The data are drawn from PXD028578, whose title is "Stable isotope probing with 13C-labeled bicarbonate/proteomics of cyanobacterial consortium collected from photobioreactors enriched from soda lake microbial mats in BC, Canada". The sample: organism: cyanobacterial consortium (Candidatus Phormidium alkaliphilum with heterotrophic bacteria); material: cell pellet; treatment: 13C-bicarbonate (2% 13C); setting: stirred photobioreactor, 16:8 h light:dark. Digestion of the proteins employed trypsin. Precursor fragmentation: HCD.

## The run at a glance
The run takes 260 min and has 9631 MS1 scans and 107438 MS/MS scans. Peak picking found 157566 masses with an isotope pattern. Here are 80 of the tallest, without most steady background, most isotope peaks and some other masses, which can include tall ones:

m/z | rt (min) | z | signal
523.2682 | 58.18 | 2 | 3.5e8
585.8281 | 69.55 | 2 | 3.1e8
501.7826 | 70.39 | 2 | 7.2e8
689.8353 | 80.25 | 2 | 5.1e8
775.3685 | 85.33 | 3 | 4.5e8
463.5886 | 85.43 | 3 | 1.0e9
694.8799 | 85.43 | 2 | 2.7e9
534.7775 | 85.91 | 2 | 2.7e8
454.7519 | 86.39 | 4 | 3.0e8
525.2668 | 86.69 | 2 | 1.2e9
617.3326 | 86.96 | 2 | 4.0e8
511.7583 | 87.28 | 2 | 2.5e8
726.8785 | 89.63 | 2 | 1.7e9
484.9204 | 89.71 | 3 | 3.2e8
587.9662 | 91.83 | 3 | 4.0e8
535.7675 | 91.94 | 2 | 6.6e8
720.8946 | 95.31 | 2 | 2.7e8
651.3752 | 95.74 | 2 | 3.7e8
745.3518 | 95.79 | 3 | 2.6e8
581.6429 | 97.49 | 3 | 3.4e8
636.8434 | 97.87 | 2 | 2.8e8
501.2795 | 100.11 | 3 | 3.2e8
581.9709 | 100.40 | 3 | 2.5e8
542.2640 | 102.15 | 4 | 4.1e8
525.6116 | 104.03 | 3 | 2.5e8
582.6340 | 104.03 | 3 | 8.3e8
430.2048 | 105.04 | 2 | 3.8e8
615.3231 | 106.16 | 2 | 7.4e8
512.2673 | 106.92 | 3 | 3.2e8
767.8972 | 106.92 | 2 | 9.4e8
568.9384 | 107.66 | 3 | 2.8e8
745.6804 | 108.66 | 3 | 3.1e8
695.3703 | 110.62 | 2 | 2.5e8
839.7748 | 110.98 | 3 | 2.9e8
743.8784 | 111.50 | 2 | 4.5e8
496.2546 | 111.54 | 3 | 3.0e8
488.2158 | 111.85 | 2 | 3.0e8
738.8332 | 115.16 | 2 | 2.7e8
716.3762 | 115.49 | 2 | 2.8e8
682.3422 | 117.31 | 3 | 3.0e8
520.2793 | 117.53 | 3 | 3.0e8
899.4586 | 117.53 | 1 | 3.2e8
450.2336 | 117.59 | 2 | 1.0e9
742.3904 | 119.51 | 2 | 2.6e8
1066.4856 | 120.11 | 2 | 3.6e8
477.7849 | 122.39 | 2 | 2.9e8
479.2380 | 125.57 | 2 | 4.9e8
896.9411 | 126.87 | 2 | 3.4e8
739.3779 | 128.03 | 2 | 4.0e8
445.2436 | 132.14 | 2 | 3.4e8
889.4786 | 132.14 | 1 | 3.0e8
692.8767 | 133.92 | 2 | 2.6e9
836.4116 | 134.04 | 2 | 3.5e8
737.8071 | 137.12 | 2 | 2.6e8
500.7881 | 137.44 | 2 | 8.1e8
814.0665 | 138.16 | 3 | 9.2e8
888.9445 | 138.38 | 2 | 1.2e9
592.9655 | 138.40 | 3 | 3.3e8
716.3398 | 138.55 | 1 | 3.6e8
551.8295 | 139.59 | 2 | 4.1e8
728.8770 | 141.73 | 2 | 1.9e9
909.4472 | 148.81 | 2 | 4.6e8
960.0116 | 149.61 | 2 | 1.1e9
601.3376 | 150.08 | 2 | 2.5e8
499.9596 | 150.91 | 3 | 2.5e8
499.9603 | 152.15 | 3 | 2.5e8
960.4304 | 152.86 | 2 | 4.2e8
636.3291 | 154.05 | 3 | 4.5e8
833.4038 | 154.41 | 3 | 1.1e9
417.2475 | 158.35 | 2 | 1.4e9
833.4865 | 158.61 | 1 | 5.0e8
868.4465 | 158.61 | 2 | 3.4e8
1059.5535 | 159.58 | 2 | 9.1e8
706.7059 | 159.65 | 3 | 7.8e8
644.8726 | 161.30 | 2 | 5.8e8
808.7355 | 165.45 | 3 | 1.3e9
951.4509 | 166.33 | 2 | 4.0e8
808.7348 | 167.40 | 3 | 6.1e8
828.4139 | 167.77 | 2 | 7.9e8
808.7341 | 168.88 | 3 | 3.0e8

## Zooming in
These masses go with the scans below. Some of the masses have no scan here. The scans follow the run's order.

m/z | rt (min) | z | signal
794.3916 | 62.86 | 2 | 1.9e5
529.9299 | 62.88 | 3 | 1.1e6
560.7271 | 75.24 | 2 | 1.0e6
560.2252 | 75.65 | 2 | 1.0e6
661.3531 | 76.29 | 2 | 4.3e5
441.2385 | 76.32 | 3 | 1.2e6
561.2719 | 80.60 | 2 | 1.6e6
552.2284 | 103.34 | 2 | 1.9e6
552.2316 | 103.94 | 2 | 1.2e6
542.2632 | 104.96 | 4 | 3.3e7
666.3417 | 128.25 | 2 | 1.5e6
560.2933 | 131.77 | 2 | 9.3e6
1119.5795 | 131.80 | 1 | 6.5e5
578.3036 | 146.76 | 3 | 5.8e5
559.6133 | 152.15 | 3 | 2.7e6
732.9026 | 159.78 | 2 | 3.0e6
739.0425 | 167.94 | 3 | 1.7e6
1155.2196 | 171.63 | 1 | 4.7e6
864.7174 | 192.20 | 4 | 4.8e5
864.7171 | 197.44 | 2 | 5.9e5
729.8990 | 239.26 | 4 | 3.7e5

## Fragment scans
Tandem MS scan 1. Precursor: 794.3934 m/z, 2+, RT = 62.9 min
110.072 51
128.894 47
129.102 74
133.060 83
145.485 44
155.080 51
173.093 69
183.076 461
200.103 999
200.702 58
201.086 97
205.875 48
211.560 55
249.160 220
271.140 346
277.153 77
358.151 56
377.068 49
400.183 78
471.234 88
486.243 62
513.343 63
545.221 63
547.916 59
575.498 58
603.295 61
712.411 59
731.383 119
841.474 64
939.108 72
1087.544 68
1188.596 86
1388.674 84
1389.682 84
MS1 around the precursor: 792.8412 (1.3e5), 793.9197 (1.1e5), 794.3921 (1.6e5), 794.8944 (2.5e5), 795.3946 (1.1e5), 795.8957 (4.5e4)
Fragment ions: 133.060 -> y1; 603.295 -> y5; 731.383 -> y6; 1087.544 -> y9; 1188.596 -> y10; 1388.674 -> y12; 200.103 -> b2; 271.140 -> b3; 400.183 -> b4; 183.076 -> b2-NH3; 173.093 -> int(AE-CO); 201.086 -> int(AE); 249.160 -> int(YL-CO); 277.153 -> int(YL); 358.151 -> int(GHY); 471.234 -> int(GHYL); 486.243 -> int(KGHY); 110.072 -> imm H; 1389.682 -> y12 isotope
Ranked matches:
* AQAETNEIKGHYLN (prob. 99%)

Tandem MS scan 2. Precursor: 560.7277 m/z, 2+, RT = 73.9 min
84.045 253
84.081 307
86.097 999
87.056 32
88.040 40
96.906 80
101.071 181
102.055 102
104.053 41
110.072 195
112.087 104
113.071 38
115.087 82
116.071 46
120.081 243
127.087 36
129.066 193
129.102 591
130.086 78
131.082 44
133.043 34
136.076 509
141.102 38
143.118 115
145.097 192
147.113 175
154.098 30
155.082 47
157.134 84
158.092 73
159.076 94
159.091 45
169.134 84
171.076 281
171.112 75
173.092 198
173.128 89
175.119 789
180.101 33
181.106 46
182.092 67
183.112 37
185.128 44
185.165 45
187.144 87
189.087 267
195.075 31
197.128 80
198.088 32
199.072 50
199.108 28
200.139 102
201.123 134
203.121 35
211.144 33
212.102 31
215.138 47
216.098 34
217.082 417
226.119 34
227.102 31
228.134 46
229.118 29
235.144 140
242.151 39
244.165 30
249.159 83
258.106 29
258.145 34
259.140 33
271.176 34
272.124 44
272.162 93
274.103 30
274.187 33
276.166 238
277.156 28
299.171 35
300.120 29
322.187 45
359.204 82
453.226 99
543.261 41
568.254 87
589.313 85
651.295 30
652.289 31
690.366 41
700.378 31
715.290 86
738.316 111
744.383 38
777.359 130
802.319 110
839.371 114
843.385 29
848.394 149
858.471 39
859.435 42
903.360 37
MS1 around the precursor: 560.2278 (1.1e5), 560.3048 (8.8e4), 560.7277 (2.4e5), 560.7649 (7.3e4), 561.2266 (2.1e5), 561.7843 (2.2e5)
Fragment ions: 175.119 -> y1; 322.187 -> y2; 453.226 -> y3; 568.254 -> y4; 715.290 -> y5; 802.319 -> y6; 217.082 -> b2; 158.092 -> y1-NH3; 651.295 -> y5-CH4SO; 839.371 -> y7-CH4SO; 199.072 -> b2-H2O; 300.120 -> b3-H2O; 189.087 -> a2; 88.040 -> imm D; 104.053 -> imm M; 112.087 -> imm R-NH3; 120.081 -> imm F
Ranked matches:
* TDTSM(ox)DMFR with an M+1 precursor (prob. 99%)

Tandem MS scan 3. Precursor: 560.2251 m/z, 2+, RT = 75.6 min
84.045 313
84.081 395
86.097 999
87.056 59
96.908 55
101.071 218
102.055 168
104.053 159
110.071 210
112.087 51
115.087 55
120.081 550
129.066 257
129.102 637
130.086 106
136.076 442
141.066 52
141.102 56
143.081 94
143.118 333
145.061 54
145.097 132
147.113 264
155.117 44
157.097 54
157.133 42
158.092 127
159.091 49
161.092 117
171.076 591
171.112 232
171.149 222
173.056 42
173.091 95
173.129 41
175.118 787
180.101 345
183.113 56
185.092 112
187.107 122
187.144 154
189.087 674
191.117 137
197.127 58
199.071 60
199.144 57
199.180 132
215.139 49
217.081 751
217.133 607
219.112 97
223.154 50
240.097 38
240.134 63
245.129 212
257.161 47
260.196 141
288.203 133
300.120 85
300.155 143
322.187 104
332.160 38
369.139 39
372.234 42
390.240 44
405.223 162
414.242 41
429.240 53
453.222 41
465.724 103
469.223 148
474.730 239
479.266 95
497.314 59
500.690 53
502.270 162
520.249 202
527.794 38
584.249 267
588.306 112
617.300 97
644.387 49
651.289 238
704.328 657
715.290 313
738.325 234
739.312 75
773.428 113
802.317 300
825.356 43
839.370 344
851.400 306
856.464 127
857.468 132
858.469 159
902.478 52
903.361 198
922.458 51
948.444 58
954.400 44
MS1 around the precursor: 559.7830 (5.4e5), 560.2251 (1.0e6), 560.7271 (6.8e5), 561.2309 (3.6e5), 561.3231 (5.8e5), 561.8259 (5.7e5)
Fragment ions: 175.118 -> y1; 322.187 -> y2; 469.223 -> y3; 584.249 -> y4; 715.290 -> y5; 802.317 -> y6; 903.361 -> y7; 217.081 -> b2; 158.092 -> y1-NH3; 405.223 -> y3-CH4SO; 520.249 -> y4-CH4SO; 651.289 -> y5-CH4SO; 738.325 -> y6-CH4SO; 839.370 -> y7-CH4SO; 954.400 -> y8-CH4SO; 199.071 -> b2-H2O; 300.120 -> b3-H2O; 189.087 -> a2; 104.053 -> imm M; 112.087 -> imm R-NH3; 120.081 -> imm F
Ranked matches:
* TDTSMDM(ox)FR (prob. 98%)

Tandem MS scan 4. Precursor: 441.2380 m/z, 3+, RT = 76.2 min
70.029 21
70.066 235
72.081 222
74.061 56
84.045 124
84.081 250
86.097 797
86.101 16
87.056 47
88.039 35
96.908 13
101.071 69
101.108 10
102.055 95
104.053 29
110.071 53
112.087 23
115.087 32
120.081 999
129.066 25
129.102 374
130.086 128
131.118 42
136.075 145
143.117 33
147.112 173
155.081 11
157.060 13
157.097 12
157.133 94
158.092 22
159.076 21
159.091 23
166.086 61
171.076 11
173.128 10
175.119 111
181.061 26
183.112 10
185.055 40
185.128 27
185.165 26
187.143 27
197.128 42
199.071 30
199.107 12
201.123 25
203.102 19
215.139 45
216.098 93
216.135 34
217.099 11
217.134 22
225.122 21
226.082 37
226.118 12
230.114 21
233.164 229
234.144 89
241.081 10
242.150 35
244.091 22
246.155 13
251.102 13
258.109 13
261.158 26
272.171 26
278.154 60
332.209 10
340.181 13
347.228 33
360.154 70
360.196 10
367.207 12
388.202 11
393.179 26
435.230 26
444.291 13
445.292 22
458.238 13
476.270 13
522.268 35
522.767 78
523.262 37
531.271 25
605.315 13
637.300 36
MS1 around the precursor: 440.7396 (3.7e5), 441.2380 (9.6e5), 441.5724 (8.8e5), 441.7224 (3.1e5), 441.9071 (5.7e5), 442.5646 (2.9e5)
Fragment ions: 147.112 -> y1; 74.061 -> y1^2+; 234.144 -> y2; 347.228 -> y3; 476.270 -> y4; 605.315 -> y5; 367.207 -> y6^2+; 531.271 -> y9^2+; 261.158 -> b2; 129.102 -> y1-H2O; 130.086 -> y1-NH3; 216.135 -> y2-H2O; 458.238 -> y8-H2O^2+; 522.268 -> y9-H2O^2+; 522.767 -> y9-NH3^2+; 233.164 -> a2; 435.230 -> prec-H2O^3+; 173.128 -> int(LS-CO); 183.112 -> int(LS-H2O); 201.123 -> int(LS); 230.114 -> int(QE-CO); 242.150 -> int(LQ); 258.109 -> int(QE); 84.045 -> imm E-H2O; 84.081 -> imm K-NH3; 86.097 -> imm L/I; 101.071 -> imm Q; 101.108 -> imm K; 102.055 -> imm E; 120.081 -> imm F
Ranked matches:
* FLQEAKEELSK (prob. 99%)

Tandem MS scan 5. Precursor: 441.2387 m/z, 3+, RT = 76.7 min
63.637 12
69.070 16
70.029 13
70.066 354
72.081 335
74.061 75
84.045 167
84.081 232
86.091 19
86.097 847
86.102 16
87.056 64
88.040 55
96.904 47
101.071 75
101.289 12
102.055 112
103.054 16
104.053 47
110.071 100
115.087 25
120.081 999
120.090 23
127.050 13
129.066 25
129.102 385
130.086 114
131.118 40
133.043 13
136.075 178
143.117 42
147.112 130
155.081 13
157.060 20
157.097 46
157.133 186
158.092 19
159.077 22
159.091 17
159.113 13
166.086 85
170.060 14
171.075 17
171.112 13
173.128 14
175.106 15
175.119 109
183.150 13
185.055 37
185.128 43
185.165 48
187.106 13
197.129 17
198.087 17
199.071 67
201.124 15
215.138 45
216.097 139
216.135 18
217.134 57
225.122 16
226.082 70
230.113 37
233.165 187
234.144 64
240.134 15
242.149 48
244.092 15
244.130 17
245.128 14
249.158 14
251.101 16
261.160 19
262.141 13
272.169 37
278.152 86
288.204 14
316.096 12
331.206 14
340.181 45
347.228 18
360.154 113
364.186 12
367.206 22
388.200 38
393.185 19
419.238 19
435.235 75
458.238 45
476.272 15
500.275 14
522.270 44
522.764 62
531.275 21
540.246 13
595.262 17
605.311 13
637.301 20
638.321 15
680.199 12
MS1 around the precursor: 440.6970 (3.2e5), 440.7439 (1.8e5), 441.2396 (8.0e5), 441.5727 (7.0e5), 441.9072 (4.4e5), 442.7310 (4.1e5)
The same precursor as scan 4. Recurring here: that scan's y1, y1^2+, y2, y3, y4, y5, y6^2+ and y9^2+.
Fragment ions: 147.112 -> y1; 74.061 -> y1^2+; 234.144 -> y2; 347.228 -> y3; 476.272 -> y4; 605.311 -> y5; 367.206 -> y6^2+; 531.275 -> y9^2+; 261.160 -> b2; 129.102 -> y1-H2O; 130.086 -> y1-NH3; 216.135 -> y2-H2O; 458.238 -> y8-H2O^2+; 522.270 -> y9-H2O^2+; 522.764 -> y9-NH3^2+; 233.165 -> a2; 435.235 -> prec-H2O^3+; 84.045 -> imm E-H2O; 84.081 -> imm K-NH3; 86.097 -> imm L/I; 101.071 -> imm Q; 102.055 -> imm E; 120.081 -> imm F
Ranked matches:
* FLQEAKEELSK (prob. 99%)

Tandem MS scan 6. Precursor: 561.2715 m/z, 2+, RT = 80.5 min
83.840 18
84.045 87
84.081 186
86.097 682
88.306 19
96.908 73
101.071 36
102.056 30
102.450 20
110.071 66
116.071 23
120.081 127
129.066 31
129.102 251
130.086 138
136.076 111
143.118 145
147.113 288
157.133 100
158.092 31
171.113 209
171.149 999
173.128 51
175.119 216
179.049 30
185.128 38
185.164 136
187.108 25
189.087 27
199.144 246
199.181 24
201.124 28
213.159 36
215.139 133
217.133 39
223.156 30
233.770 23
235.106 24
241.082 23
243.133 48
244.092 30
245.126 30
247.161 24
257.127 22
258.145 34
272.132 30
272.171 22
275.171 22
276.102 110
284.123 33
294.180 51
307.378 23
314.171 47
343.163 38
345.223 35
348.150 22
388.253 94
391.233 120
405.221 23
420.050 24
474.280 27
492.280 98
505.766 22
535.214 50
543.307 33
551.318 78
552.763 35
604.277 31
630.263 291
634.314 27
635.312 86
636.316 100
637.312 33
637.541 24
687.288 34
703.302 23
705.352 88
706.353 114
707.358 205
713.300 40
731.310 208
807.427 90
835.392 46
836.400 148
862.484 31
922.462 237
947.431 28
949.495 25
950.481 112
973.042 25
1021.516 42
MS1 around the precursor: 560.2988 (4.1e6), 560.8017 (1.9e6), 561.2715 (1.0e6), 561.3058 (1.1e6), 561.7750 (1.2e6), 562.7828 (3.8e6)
Fragment ions: 147.113 -> y1; 294.180 -> y2; 391.233 -> y3; 492.280 -> y4; 272.132 -> b2; 630.263 -> b5; 731.310 -> b6; 129.102 -> y1-H2O; 130.086 -> y1-NH3; 947.431 -> y8-H2O; 713.300 -> b6-H2O; 552.763 -> prec-NH3^2+; 84.081 -> imm K-NH3; 120.081 -> imm F
Ranked matches:
* RDWGDTPFK (prob. 98%)

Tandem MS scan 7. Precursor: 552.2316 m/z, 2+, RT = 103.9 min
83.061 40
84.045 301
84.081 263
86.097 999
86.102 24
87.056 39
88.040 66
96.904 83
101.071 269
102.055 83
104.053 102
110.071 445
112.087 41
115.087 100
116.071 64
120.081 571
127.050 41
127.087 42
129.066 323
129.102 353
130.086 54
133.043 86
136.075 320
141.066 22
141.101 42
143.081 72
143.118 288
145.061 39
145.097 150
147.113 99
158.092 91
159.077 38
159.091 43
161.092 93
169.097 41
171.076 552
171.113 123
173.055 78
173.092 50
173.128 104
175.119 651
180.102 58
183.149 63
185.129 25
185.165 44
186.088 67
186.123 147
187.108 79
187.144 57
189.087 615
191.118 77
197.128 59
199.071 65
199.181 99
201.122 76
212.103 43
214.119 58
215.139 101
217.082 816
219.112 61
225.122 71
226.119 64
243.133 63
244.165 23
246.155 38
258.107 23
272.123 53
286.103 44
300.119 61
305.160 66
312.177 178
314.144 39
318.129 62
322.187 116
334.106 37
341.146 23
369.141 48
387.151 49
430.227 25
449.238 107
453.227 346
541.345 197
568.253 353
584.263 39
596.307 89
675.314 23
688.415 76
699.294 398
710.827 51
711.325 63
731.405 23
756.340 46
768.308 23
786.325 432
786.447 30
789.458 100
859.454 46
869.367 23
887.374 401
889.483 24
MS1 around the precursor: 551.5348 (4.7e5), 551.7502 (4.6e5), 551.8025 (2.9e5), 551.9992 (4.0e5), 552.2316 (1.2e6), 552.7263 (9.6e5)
Against scan 3, the neutral mass is about 15.99 Da lighter. Shared peaks include that scan's b2, y1 and y2. Moved by the same mass: that scan's y3 to 453.227, y4 to 568.253, y5 to 699.294, y6 to 786.325, y7 to 887.374.
Fragment ions: 175.119 -> y1; 322.187 -> y2; 453.227 -> y3; 568.253 -> y4; 699.294 -> y5; 786.325 -> y6; 887.374 -> y7; 217.082 -> b2; 318.129 -> b3; 158.092 -> y1-NH3; 305.160 -> y2-NH3; 341.146 -> y5-H2O^2+; 869.367 -> y7-H2O; 199.071 -> b2-H2O; 300.119 -> b3-H2O; 387.151 -> b4-H2O; 189.087 -> a2; 334.106 -> int(SMD); 88.040 -> imm D; 104.053 -> imm M; 112.087 -> imm R-NH3; 120.081 -> imm F
Ranked matches:
* TDTSMDMFR (prob. 90%)

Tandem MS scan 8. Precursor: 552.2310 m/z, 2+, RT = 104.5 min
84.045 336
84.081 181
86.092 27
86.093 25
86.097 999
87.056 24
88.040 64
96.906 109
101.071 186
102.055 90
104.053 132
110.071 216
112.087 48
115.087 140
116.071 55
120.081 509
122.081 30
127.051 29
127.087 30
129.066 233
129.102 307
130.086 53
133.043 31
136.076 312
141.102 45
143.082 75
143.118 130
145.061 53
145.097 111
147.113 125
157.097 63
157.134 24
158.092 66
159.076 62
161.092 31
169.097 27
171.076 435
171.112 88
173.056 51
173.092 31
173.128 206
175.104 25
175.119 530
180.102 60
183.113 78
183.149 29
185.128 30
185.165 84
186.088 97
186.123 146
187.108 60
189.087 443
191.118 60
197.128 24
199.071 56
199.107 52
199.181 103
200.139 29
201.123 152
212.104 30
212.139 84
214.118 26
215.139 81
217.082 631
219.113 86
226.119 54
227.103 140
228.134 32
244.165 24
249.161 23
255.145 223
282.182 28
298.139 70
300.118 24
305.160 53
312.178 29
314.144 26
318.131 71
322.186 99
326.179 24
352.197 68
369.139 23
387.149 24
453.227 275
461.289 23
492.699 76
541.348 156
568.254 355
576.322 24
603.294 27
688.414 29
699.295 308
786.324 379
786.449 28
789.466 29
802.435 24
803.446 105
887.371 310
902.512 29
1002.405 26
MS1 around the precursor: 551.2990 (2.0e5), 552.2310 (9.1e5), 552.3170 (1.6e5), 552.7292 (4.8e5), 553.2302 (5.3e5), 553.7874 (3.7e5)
The same precursor as scan 7. Recurring here: that scan's b3, y1, y2, y3, y4, y5, y6 and y7.
Fragment ions: 175.119 -> y1; 322.186 -> y2; 453.227 -> y3; 568.254 -> y4; 699.295 -> y5; 786.324 -> y6; 887.371 -> y7; 1002.405 -> y8; 217.082 -> b2; 318.131 -> b3; 158.092 -> y1-NH3; 305.160 -> y2-NH3; 492.699 -> y8-H2O^2+; 199.071 -> b2-H2O; 300.118 -> b3-H2O; 387.149 -> b4-H2O; 189.087 -> a2; 88.040 -> imm D; 104.053 -> imm M; 112.087 -> imm R-NH3; 120.081 -> imm F
Ranked matches:
* TDTSMDMFR (prob. 99%)

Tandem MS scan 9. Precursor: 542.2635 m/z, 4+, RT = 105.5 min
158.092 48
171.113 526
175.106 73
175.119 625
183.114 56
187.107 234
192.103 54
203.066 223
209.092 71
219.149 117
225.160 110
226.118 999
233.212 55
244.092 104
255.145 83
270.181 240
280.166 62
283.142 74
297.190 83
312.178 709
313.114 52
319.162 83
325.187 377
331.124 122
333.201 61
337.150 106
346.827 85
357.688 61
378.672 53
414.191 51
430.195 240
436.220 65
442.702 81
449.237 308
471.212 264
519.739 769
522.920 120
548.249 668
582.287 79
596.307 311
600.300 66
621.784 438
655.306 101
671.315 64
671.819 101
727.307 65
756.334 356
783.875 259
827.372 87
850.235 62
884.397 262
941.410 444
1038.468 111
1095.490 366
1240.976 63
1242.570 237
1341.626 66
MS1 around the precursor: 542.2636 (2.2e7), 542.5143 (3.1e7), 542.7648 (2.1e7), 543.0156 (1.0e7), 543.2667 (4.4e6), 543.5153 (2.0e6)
Fragment ions: no assignments
Ranked matches: not identified

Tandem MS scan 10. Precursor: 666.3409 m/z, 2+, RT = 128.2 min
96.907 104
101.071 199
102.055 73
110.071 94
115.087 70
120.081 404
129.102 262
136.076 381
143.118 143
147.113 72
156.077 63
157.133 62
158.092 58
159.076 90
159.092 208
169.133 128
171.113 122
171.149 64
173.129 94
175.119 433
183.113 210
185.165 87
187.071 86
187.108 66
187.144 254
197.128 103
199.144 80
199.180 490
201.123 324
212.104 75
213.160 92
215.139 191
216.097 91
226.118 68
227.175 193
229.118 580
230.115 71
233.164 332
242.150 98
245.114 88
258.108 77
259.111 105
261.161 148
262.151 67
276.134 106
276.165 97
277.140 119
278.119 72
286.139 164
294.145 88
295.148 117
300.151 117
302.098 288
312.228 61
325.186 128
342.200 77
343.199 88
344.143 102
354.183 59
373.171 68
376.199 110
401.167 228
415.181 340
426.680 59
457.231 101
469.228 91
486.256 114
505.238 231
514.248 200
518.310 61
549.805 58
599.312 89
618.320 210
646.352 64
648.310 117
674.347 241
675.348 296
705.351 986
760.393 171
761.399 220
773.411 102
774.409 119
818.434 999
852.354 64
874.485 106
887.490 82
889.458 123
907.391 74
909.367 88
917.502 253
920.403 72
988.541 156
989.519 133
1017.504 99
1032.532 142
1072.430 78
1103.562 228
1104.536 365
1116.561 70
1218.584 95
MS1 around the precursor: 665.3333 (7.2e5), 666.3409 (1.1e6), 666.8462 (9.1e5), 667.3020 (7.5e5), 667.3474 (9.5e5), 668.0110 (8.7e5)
Fragment ions: 175.119 -> y1; 262.151 -> y2; 376.199 -> y3; 505.238 -> y4; 618.320 -> y5; 705.351 -> y6; 818.434 -> y7; 917.502 -> y8; 1032.532 -> y9; 1103.562 -> y10; 1218.584 -> y11; 229.118 -> b2; 300.151 -> b3; 415.181 -> b4; 514.248 -> b5; 158.092 -> y1-NH3; 201.123 -> a2; 486.256 -> a5; 286.139 -> int(ADV); 302.098 -> int(DAD); 401.167 -> int(DADV); 102.055 -> imm E
Ranked matches:
* LDADVLSIENSR (prob. 99%)

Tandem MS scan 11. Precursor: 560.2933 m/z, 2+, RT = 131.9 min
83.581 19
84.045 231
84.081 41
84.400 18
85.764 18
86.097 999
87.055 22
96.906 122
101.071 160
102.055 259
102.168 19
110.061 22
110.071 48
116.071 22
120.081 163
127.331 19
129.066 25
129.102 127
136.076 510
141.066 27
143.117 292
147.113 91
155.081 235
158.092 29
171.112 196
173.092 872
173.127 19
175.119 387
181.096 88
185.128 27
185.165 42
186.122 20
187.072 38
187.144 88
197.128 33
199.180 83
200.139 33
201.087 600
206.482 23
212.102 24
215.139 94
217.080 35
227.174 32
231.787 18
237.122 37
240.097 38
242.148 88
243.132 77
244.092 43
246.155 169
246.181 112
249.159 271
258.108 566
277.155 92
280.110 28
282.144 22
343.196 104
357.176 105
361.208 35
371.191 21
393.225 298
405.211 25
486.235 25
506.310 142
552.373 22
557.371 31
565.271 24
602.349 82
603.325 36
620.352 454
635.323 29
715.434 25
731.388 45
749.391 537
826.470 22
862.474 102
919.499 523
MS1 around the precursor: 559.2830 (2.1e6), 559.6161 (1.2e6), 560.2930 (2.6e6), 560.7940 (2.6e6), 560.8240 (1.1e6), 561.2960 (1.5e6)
Fragment ions: 175.119 -> y1; 246.155 -> y2; 393.225 -> y3; 506.310 -> y4; 620.352 -> y5; 749.391 -> y6; 862.474 -> y7; 919.499 -> y8; 201.087 -> b2; 258.108 -> b3; 371.191 -> b4; 158.092 -> y1-NH3; 603.325 -> y5-NH3; 731.388 -> y6-H2O; 240.097 -> b3-H2O; 173.092 -> a2; 343.196 -> a4; 143.117 -> int(GL-CO); 171.112 -> int(GL); 187.072 -> int(EG); 215.139 -> int(LE-CO); 243.132 -> int(LE); 244.092 -> int(EN); 357.176 -> int(LEN); 84.045 -> imm E-H2O; 86.097 -> imm L/I; 87.055 -> imm N; 102.055 -> imm E; 120.081 -> imm F
Ranked matches:
* AEGLENIFAR (prob. 99%)

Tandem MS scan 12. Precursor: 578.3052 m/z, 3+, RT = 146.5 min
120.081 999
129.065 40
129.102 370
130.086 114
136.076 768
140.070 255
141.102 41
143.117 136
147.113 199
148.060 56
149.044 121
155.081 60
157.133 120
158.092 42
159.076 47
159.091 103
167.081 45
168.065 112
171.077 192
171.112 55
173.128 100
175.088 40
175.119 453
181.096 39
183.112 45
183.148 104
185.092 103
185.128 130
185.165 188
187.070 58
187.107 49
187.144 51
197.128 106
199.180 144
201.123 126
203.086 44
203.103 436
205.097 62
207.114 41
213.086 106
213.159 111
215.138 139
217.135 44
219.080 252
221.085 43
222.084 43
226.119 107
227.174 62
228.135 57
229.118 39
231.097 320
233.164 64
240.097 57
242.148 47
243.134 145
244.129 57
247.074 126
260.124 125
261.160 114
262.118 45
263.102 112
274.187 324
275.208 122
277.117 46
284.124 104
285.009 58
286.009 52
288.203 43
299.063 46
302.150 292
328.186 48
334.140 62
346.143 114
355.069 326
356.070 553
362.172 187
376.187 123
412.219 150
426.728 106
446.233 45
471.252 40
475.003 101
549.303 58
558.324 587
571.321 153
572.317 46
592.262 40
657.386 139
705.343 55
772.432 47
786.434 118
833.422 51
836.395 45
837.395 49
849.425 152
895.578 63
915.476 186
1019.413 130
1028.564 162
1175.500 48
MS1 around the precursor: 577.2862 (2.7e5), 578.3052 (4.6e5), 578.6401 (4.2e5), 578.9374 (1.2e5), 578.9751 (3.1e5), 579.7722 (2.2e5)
Fragment ions: 147.113 -> y1; 275.208 -> y2; 558.324 -> y5; 657.386 -> y6; 786.434 -> y7; 915.476 -> y8; 1028.564 -> y9; 571.321 -> y10^2+; 231.097 -> b2; 592.262 -> b5; 705.343 -> b6; 129.102 -> y1-H2O; 130.086 -> y1-NH3; 187.107 -> y3-NH3^2+; 213.086 -> b2-H2O; 203.103 -> a2; 284.124 -> int(PAD); 328.186 -> int(DVI); 362.172 -> int(FDV); 412.219 -> int(PADK); 120.081 -> imm F
Ranked matches:
* TEFDVILEEVPADKK (prob. 99%)

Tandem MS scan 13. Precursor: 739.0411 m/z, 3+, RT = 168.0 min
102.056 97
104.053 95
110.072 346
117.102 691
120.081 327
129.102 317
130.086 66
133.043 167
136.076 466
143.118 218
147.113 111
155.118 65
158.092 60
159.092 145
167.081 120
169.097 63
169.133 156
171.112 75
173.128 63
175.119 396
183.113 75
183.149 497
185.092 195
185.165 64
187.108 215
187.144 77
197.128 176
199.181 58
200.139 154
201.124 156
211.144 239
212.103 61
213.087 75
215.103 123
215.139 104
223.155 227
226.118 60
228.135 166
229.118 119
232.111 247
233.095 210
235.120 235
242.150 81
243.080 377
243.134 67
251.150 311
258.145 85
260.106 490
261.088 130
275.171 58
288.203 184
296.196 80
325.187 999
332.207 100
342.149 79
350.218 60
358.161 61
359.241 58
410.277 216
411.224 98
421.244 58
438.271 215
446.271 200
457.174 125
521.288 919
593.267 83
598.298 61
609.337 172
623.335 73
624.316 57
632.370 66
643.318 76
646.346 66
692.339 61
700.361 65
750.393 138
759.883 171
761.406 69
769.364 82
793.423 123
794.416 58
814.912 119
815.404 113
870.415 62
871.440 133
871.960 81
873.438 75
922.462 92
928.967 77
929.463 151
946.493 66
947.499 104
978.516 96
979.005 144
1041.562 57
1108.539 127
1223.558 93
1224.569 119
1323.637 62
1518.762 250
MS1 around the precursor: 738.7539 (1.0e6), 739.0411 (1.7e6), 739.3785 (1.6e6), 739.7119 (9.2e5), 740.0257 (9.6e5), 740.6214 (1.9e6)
Fragment ions: 147.113 -> y1; 275.171 -> y2; 646.346 -> y5; 793.423 -> y6; 922.462 -> y7; 1108.539 -> y8; 1223.558 -> y9; 1518.762 -> y12; 759.883 -> y12^2+; 873.438 -> y14^2+; 978.516 -> y16^2+; 260.106 -> b2; 794.416 -> b7; 129.102 -> y1-H2O; 130.086 -> y1-NH3; 258.145 -> y2-NH3; 232.111 -> a2; 102.056 -> imm E; 120.081 -> imm F; 133.043 -> imm C(cam); 159.092 -> imm W; 1224.569 -> y9 isotope
Ranked matches:
* VC(cam)PINLPVVDWEFNKEQK (prob. 90%)

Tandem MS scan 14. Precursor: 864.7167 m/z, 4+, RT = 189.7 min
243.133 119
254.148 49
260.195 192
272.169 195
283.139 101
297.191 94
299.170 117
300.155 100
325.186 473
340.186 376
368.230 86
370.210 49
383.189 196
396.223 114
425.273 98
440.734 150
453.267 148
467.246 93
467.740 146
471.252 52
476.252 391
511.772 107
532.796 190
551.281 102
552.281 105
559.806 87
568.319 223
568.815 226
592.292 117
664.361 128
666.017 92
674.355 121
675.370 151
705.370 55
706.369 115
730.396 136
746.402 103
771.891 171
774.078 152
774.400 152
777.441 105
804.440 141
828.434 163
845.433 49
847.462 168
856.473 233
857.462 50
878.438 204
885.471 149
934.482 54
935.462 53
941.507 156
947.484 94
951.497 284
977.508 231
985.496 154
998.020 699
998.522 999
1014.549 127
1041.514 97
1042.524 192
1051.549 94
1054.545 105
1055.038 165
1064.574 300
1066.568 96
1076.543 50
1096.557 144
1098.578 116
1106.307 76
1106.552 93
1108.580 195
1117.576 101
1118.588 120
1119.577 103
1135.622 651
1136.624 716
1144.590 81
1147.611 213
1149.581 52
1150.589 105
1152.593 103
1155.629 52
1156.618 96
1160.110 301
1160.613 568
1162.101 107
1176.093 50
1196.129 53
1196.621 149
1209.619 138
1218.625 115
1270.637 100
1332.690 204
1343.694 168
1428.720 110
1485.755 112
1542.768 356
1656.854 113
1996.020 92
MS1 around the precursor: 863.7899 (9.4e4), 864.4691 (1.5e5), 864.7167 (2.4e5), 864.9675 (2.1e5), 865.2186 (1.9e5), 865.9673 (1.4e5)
Fragment ions: no assignments
Ranked matches: no confident match

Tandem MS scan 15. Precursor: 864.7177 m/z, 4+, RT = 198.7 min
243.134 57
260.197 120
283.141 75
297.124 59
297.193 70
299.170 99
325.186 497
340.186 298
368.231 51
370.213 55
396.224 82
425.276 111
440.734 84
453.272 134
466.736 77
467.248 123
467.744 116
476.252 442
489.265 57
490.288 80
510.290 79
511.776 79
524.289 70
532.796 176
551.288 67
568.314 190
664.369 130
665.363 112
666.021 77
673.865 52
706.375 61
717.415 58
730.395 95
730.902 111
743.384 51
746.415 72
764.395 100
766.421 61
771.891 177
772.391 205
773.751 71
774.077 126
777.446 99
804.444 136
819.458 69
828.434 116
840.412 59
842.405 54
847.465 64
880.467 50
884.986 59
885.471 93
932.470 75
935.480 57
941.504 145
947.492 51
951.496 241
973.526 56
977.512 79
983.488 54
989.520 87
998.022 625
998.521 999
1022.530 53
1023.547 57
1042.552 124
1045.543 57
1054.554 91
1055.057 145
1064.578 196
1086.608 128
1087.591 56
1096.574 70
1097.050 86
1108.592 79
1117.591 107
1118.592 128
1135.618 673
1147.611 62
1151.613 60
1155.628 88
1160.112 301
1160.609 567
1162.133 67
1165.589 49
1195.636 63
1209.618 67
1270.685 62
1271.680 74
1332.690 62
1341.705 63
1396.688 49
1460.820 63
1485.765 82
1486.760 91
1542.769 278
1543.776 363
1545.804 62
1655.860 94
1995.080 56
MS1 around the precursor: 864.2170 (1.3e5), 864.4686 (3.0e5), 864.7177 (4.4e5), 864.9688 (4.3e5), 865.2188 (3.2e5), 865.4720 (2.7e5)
Fragment ions: no assignments
Ranked matches: no reliable match

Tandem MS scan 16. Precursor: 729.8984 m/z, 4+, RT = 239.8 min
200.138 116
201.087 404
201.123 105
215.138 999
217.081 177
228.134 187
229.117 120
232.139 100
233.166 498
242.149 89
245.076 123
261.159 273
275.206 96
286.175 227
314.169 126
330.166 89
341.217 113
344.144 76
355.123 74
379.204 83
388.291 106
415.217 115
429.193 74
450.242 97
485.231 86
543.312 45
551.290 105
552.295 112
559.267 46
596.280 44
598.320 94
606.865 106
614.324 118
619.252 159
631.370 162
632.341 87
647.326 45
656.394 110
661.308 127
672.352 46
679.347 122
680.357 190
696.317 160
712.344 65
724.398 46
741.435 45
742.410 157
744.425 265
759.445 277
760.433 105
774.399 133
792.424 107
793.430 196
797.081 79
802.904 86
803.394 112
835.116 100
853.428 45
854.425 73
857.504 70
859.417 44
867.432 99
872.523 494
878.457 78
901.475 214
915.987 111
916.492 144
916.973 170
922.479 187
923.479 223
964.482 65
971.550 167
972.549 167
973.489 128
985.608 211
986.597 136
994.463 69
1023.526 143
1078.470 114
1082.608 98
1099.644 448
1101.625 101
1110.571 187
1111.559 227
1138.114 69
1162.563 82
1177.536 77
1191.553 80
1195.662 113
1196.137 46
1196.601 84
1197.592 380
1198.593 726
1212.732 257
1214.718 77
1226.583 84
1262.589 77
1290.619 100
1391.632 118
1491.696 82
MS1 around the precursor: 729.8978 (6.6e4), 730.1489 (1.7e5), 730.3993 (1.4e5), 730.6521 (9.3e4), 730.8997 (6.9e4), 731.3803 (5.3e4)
Fragment ions: 275.206 -> y2; 388.291 -> y3; 631.370 -> y5; 759.445 -> y6; 872.523 -> y7; 985.608 -> y8; 1099.644 -> y9; 1212.732 -> y10; 606.865 -> y10^2+; 656.394 -> y11^2+; 915.987 -> y16^2+; 972.549 -> y17^2+; 797.081 -> y21^3+; 901.475 -> y24^3+; 215.138 -> b2; 286.175 -> b3; 415.217 -> b4; 973.489 -> b9; 803.394 -> b15^2+; 741.435 -> y6-H2O; 742.410 -> y6-NH3; 1082.608 -> y9-NH3; 712.344 -> b7-H2O; 672.352 -> b13-H2O^2+; 314.169 -> int(LAE); 341.217 -> int(LNL); 344.144 -> int(DEV); 429.193 -> int(AEID); 485.231 -> int(IQQD); 916.492 -> y16^2+ isotope
Ranked matches:
* TLAEIDSDKLGFADEVLNLIQQDLKK (prob. 90%)

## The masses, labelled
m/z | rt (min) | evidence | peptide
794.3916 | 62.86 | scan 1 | AQAETNEIKGHYLN
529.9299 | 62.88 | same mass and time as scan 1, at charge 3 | AQAETNEIKGHYLN
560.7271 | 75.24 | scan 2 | TDTSM(ox)DMFR with an M+1 precursor
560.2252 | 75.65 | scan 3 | TDTSMDM(ox)FR
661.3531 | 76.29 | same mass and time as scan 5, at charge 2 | FLQEAKEELSK
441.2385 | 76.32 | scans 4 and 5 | FLQEAKEELSK
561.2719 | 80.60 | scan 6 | RDWGDTPFK
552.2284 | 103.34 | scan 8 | TDTSMDMFR
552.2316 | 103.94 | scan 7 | TDTSMDMFR
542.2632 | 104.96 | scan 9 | no label
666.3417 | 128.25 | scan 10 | LDADVLSIENSR
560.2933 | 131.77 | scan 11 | AEGLENIFAR
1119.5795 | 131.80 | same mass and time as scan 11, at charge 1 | AEGLENIFAR
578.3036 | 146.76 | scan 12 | TEFDVILEEVPADKK
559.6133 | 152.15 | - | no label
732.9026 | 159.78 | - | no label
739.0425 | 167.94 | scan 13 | VC(cam)PINLPVVDWEFNKEQK
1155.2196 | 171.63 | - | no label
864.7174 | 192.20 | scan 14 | no label
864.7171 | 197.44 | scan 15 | no label
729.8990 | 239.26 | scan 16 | TLAEIDSDKLGFADEVLNLIQQDLKK